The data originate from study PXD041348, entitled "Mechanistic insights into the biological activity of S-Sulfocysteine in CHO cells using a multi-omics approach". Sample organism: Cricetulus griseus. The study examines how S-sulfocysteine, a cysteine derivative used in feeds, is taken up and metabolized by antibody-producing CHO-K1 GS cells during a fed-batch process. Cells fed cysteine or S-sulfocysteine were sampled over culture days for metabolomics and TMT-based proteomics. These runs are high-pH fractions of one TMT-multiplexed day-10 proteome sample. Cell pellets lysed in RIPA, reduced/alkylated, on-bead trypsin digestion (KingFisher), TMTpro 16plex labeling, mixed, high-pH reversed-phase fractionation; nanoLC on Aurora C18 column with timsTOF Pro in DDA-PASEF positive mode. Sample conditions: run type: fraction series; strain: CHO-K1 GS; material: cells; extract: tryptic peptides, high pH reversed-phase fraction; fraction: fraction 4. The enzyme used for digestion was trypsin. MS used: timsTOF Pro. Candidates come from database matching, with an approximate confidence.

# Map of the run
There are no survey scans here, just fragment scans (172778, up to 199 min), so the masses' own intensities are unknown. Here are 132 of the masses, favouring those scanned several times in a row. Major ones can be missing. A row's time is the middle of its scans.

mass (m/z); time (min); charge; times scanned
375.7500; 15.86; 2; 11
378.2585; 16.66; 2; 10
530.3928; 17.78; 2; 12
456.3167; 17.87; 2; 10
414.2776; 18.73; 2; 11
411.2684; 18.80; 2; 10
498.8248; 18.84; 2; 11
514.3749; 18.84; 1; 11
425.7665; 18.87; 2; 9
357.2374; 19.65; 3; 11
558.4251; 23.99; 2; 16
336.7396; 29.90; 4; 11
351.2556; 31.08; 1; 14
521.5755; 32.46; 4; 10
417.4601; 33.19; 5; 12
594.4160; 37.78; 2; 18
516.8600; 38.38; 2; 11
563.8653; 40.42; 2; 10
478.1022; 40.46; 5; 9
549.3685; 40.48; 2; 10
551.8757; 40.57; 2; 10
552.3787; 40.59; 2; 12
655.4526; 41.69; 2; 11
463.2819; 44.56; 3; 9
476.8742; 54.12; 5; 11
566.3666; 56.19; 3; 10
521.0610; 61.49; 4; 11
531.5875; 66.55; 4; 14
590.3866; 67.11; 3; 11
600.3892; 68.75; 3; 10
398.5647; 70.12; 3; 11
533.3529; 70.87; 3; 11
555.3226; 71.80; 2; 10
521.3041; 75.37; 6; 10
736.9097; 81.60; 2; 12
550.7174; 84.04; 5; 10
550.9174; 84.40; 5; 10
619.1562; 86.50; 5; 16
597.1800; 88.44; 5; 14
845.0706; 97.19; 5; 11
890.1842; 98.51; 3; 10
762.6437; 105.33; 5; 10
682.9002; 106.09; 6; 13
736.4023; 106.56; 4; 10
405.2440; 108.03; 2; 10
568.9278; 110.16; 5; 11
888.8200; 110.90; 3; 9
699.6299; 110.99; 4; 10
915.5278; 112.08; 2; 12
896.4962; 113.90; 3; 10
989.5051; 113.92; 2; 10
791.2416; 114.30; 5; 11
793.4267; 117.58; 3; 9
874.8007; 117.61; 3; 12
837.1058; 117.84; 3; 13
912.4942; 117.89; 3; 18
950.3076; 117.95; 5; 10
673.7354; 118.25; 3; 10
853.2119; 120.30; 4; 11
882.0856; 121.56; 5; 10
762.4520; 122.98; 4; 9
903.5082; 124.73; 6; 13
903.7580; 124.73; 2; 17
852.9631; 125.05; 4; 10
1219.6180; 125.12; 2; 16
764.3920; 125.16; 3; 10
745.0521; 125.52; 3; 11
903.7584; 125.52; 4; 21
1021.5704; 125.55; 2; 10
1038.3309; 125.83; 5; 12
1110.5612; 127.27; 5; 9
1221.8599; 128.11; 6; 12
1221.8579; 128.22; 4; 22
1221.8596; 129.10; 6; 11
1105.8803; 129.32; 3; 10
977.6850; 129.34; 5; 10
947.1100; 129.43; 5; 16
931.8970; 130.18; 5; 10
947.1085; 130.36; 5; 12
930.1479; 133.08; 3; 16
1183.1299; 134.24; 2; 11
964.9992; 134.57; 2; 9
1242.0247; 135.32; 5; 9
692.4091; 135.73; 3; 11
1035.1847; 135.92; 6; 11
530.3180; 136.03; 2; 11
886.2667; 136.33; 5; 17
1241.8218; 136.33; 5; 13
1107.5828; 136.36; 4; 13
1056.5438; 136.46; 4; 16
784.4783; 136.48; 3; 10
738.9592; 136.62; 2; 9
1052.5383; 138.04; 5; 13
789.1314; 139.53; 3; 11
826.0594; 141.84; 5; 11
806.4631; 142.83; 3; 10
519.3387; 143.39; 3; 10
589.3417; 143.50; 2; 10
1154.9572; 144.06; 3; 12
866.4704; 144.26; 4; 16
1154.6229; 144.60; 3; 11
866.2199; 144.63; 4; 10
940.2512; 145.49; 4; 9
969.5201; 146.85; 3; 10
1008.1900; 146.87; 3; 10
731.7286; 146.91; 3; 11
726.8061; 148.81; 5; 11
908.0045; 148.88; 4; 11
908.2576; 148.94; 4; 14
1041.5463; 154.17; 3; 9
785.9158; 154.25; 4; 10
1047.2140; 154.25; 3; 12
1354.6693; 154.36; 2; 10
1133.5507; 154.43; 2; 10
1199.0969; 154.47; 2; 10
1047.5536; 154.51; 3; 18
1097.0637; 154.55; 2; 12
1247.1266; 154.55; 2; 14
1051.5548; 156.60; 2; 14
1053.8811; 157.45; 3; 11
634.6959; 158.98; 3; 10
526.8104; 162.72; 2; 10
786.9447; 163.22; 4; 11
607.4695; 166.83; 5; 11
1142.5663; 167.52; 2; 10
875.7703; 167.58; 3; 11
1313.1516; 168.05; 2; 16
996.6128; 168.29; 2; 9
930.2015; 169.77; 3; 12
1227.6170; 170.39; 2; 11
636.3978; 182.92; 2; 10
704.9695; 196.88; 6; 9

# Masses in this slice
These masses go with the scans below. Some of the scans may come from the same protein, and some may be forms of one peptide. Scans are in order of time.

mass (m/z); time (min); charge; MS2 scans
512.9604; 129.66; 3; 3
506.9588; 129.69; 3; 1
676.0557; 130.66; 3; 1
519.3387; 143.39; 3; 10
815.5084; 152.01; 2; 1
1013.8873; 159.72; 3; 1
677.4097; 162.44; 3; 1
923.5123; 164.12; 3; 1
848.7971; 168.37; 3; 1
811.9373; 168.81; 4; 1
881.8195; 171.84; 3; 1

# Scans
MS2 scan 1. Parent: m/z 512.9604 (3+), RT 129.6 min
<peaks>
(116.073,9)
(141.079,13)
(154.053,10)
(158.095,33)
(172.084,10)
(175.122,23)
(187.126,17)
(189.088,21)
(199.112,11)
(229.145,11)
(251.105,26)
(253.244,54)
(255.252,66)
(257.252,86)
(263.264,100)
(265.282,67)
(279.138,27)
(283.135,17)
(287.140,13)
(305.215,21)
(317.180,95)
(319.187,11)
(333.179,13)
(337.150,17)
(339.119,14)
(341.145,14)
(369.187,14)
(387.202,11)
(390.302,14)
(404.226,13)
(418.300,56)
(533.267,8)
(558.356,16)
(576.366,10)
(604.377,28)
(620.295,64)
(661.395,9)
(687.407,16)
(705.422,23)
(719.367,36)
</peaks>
Matches:
- [TMTpro]-LWTLVSEQTR | very strong
Protein: Large ribosomal subunit protein uL15 (Rpl27a, A0A8C2MJ85)
Fragment ions: 158.095: y1-NH3, 175.122: y1, 305.215: tag ion, 387.202: y3-NH3, 390.302: a1, 404.226: y3, 418.300: b1, 533.267: y4, 604.377: b2, 620.295: y5, 687.407: b3-H2O, 705.422: b3, 719.367: y6

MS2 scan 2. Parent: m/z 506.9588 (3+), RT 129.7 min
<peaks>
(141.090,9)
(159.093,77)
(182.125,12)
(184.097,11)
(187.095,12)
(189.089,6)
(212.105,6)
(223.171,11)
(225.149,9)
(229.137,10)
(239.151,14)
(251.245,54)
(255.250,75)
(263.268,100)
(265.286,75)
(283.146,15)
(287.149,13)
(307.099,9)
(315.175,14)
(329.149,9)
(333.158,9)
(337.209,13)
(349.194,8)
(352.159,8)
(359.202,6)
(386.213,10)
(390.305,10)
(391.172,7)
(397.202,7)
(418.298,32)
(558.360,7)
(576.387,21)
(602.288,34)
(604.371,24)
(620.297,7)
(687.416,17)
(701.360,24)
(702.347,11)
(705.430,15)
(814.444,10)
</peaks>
Compared with scan 1, the neutral mass is about 18.00 Da lighter. The peaks in common include that scan's b1, b2 and b3. Moved by the same mass: scan 1's y3 to 386.213, y5 to 602.288, y6 to 701.360.
Matches:
- [TMTpro]-LWTLVSEQT[Dehydrated]R | weak
- [TMTpro]-LWTLVS[Dehydrated]EQTR | very weak
- [TMTpro]-LWTLVSE[Dehydrated]QTR | very weak
The doubt is over which residue is modified.
Protein: Large ribosomal subunit protein uL15 (Rpl27a, A0A8C2MJ85)
Fragment ions, taking the likeliest candidate: 159.093: imm(W), 386.213: y3, 390.305: a1, 418.298: b1, 576.387: a2, 602.288: y5, 604.371: b2, 687.416: b3-H2O, 701.360: y6, 705.430: b3, 814.444: y7

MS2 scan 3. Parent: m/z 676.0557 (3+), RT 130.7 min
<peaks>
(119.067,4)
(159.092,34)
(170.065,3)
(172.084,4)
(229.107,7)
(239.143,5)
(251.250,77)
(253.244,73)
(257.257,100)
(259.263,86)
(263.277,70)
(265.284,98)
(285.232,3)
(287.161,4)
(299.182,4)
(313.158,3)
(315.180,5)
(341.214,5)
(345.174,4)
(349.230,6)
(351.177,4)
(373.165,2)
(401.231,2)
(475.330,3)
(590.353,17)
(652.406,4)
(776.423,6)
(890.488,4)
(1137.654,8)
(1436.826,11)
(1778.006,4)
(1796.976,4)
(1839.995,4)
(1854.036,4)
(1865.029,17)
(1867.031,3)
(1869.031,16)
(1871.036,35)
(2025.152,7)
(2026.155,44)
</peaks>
Matches:
- [TMTpro]-GLDWLSNELSK[TMTpro]R | very weak
Protein: ADP-ribosylation factor (Arf4, G3GUS2), if the peptide is right
Fragment ions: 159.092: imm(W), 590.353: b3, 776.423: b4, 1137.654: y7, 1436.826: y9, 2026.155: precursor

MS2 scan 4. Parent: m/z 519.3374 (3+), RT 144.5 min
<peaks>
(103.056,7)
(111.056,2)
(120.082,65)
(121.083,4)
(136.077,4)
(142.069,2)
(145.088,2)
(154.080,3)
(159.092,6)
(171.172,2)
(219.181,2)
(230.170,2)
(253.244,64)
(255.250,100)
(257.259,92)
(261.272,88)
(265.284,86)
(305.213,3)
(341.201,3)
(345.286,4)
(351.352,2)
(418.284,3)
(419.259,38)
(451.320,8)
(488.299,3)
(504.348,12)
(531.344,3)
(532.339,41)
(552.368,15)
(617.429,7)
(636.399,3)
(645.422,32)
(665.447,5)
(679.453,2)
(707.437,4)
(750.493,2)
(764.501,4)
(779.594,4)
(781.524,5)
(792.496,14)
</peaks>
Matches:
- [TMTpro]-NILFVITK[TMTpro] | very strong
Protein: Nascent polypeptide-associated complex subunit alpha (LOC100762735, A0A8C2QLF0)
Fragment ions: 120.082: imm(F), 305.213: tag ion, 419.259: b1, 451.320: y1, 504.348: a2, 532.339: b2, 552.368: y2, 617.429: a3, 645.422: b3, 665.447: y3, 764.501: a4, 792.496: b4

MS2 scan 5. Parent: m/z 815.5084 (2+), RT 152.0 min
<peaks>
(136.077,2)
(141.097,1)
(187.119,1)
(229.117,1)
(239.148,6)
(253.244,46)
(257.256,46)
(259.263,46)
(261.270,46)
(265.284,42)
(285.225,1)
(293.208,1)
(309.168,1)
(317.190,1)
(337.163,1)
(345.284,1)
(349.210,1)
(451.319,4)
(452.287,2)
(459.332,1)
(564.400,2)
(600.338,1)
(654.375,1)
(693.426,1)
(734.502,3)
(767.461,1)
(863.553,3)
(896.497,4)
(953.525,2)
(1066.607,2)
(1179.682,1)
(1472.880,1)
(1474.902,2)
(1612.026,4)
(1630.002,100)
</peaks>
Matches:
- [TMTpro]-FTTLEGLLK[TMTpro] | strong
Protein: Zinc finger protein ZPR1 (I79_019552, G3I7Q5)
Fragment ions: 451.319: y1, 452.287: b1, 564.400: y2, 654.375: b3, 734.502: y4, 767.461: b4, 863.553: y5, 896.497: b5, 953.525: b6, 1066.607: b7, 1179.682: b8, 1630.002: precursor

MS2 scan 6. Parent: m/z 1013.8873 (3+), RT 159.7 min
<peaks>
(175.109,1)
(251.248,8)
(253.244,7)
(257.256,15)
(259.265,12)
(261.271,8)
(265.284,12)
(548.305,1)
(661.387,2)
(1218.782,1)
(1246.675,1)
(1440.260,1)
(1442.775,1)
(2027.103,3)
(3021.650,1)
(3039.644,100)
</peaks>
Matches:
- [TMTpro]-QDLPNAMAISEMTDK[TMTpro]LGLQSLR | weak
Protein: ADP-ribosylation factor (Arf4, G3GUS2), if the peptide is right
Fragment ions: 548.305: b2, 661.387: b3, 1218.782: y8, 1246.675: y20++, 3039.644: precursor

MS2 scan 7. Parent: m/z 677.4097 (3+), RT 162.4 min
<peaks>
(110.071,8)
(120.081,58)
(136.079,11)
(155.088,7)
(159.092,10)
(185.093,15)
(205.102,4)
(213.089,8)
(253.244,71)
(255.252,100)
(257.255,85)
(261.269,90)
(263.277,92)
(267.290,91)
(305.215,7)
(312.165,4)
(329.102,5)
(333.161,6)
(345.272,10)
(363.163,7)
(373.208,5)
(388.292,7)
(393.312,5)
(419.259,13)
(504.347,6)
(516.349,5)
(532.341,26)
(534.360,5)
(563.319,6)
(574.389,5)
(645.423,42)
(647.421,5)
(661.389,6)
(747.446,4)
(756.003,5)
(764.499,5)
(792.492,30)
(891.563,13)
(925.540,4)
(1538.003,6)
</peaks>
Against scan 4, this peptide measures about 474.22 Da heavier. The peaks in common include scan 4's b1, b2, b3 and b4. Moved by the same mass: scan 4's y1 to 925.540 (y5 here).
Matches:
- [TMTpro]-NILFVITK[TMTpro]PDVY | very strong
Protein: Nascent polypeptide-associated complex subunit alpha (LOC100762735, A0A8C2QLF0)
Fragment ions: 120.081: imm(F), 305.215: tag ion, 419.259: b1, 504.347: a2, 532.341: b2, 645.423: b3, 764.499: a4, 792.492: b4, 891.563: b5, 925.540: y5, 1538.003: b8

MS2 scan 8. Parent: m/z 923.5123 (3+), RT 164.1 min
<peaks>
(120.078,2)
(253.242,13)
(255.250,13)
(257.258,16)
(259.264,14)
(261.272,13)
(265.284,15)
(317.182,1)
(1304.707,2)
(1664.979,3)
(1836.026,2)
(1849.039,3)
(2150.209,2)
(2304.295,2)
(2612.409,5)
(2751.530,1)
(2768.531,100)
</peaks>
Matches:
- [TMTpro]-C[Carbamidomethyl]PTVNLDK[TMTpro]LWTLVSEQTR | weak
Protein: Large ribosomal subunit protein uL15 (Rpl27a, A0A8C2MJ85), if the peptide is right
Fragment ions: 1664.979: y11, 1836.026: b10, 2304.295: y17, 2768.531: precursor

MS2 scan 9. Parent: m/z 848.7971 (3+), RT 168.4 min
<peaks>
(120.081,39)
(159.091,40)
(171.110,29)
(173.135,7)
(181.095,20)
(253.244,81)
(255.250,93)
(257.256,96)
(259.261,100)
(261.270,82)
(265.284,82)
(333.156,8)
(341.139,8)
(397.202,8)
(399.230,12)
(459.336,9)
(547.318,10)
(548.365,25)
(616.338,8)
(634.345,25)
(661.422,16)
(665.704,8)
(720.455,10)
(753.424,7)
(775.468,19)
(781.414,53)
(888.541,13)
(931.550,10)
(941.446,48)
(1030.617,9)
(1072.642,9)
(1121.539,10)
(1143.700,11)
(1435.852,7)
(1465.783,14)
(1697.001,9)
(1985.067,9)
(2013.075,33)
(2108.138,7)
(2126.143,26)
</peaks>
Matches:
- [TMTpro]-NQSFC[Carbamidomethyl]PTVNLDK[TMTpro]LWTL | moderate
Protein: Large ribosomal subunit protein uL15 (Rpl27a, A0A8C2MJ85), if the peptide is right
Fragment ions: 120.081: imm(F), 159.091: imm(W), 547.318: b2, 616.338: b3-H2O, 634.345: b3, 661.422: int(LDK[TMTpro]), 753.424: a4, 781.414: b4, 941.446: b5, 1121.539: b7-H2O, 1985.067: a12, 2013.075: b12, 2108.138: b13-H2O, 2126.143: b13

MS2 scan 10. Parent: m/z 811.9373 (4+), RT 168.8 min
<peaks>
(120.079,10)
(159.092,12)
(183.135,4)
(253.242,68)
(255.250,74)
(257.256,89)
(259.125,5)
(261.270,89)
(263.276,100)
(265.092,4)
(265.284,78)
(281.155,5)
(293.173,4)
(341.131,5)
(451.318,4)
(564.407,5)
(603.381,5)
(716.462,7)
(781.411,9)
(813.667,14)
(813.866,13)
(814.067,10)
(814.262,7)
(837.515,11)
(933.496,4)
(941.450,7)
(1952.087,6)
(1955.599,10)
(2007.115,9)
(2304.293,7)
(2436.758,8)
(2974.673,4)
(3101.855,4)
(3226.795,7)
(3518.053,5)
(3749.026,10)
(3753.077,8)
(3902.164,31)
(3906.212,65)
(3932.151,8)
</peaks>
Matches:
- [TMTpro]-NQSFC[Carbamidomethyl]PTVNLDK[TMTpro]LWTLVSEQTR | weak
Protein: Large ribosomal subunit protein uL15 (Rpl27a, A0A8C2MJ85), if the peptide is right
Fragment ions: 120.079: imm(F), 159.092: imm(W), 781.411: b4, 933.496: y8, 941.450: b5, 2007.115: y14, 2304.293: y17

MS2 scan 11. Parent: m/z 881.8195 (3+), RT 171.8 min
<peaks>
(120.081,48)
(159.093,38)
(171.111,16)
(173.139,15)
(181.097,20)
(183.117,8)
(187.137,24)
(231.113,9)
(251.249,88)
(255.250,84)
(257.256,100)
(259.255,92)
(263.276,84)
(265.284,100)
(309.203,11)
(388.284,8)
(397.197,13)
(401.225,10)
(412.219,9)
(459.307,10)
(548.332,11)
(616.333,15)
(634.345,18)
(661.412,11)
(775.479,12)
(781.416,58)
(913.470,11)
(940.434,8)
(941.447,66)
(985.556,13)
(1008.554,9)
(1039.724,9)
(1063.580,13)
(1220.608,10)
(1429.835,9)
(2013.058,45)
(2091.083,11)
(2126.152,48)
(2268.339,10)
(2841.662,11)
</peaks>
Matches:
- [TMTpro]-NQSFC[Carbamidomethyl]PTVNLDK[TMTpro]LWTLV | moderate
Protein: Large ribosomal subunit protein uL15 (Rpl27a, A0A8C2MJ85), if the peptide is right
Fragment ions: 120.081: imm(F), 159.093: imm(W), 412.219: int(PTVN), 616.333: b3-H2O, 634.345: b3, 781.416: b4, 941.447: b5, 1063.580: b13++, 1220.608: b8-H2O, 2013.058: b12, 2126.152: b13

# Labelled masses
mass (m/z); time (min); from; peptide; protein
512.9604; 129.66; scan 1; [TMTpro]-LWTLVSEQTR; Rpl27a
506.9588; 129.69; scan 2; [TMTpro]-LWTLVSEQT[Dehydrated]R (site uncertain); Rpl27a
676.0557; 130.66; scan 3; [TMTpro]-GLDWLSNELSK[TMTpro]R (only a guess); Arf4, if the peptide is right
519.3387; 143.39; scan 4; [TMTpro]-NILFVITK[TMTpro]; Nascent polypeptide-associated complex subunit alpha (A0A8C2QLF0)
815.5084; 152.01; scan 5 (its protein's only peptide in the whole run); [TMTpro]-FTTLEGLLK[TMTpro]; Zinc finger protein ZPR1 (G3I7Q5) (rests on one peptide)
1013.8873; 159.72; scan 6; [TMTpro]-QDLPNAMAISEMTDK[TMTpro]LGLQSLR (uncertain); Arf4, if the peptide is right
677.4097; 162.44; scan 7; [TMTpro]-NILFVITK[TMTpro]PDVY; Nascent polypeptide-associated complex subunit alpha (A0A8C2QLF0)
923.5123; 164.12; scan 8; [TMTpro]-C[Carbamidomethyl]PTVNLDK[TMTpro]LWTLVSEQTR (uncertain); Rpl27a, if the peptide is right
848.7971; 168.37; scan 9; [TMTpro]-NQSFC[Carbamidomethyl]PTVNLDK[TMTpro]LWTL (uncertain); Rpl27a, if the peptide is right
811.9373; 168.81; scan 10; [TMTpro]-NQSFC[Carbamidomethyl]PTVNLDK[TMTpro]LWTLVSEQTR (uncertain); Rpl27a, if the peptide is right
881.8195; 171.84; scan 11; [TMTpro]-NQSFC[Carbamidomethyl]PTVNLDK[TMTpro]LWTLV (uncertain); Rpl27a, if the peptide is right

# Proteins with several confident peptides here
- Scans 4 and 7: 2 peptides of Nascent polypeptide-associated complex subunit alpha (LOC100762735, A0A8C2QLF0). These scans cover residues 101-112 of its 215 residues.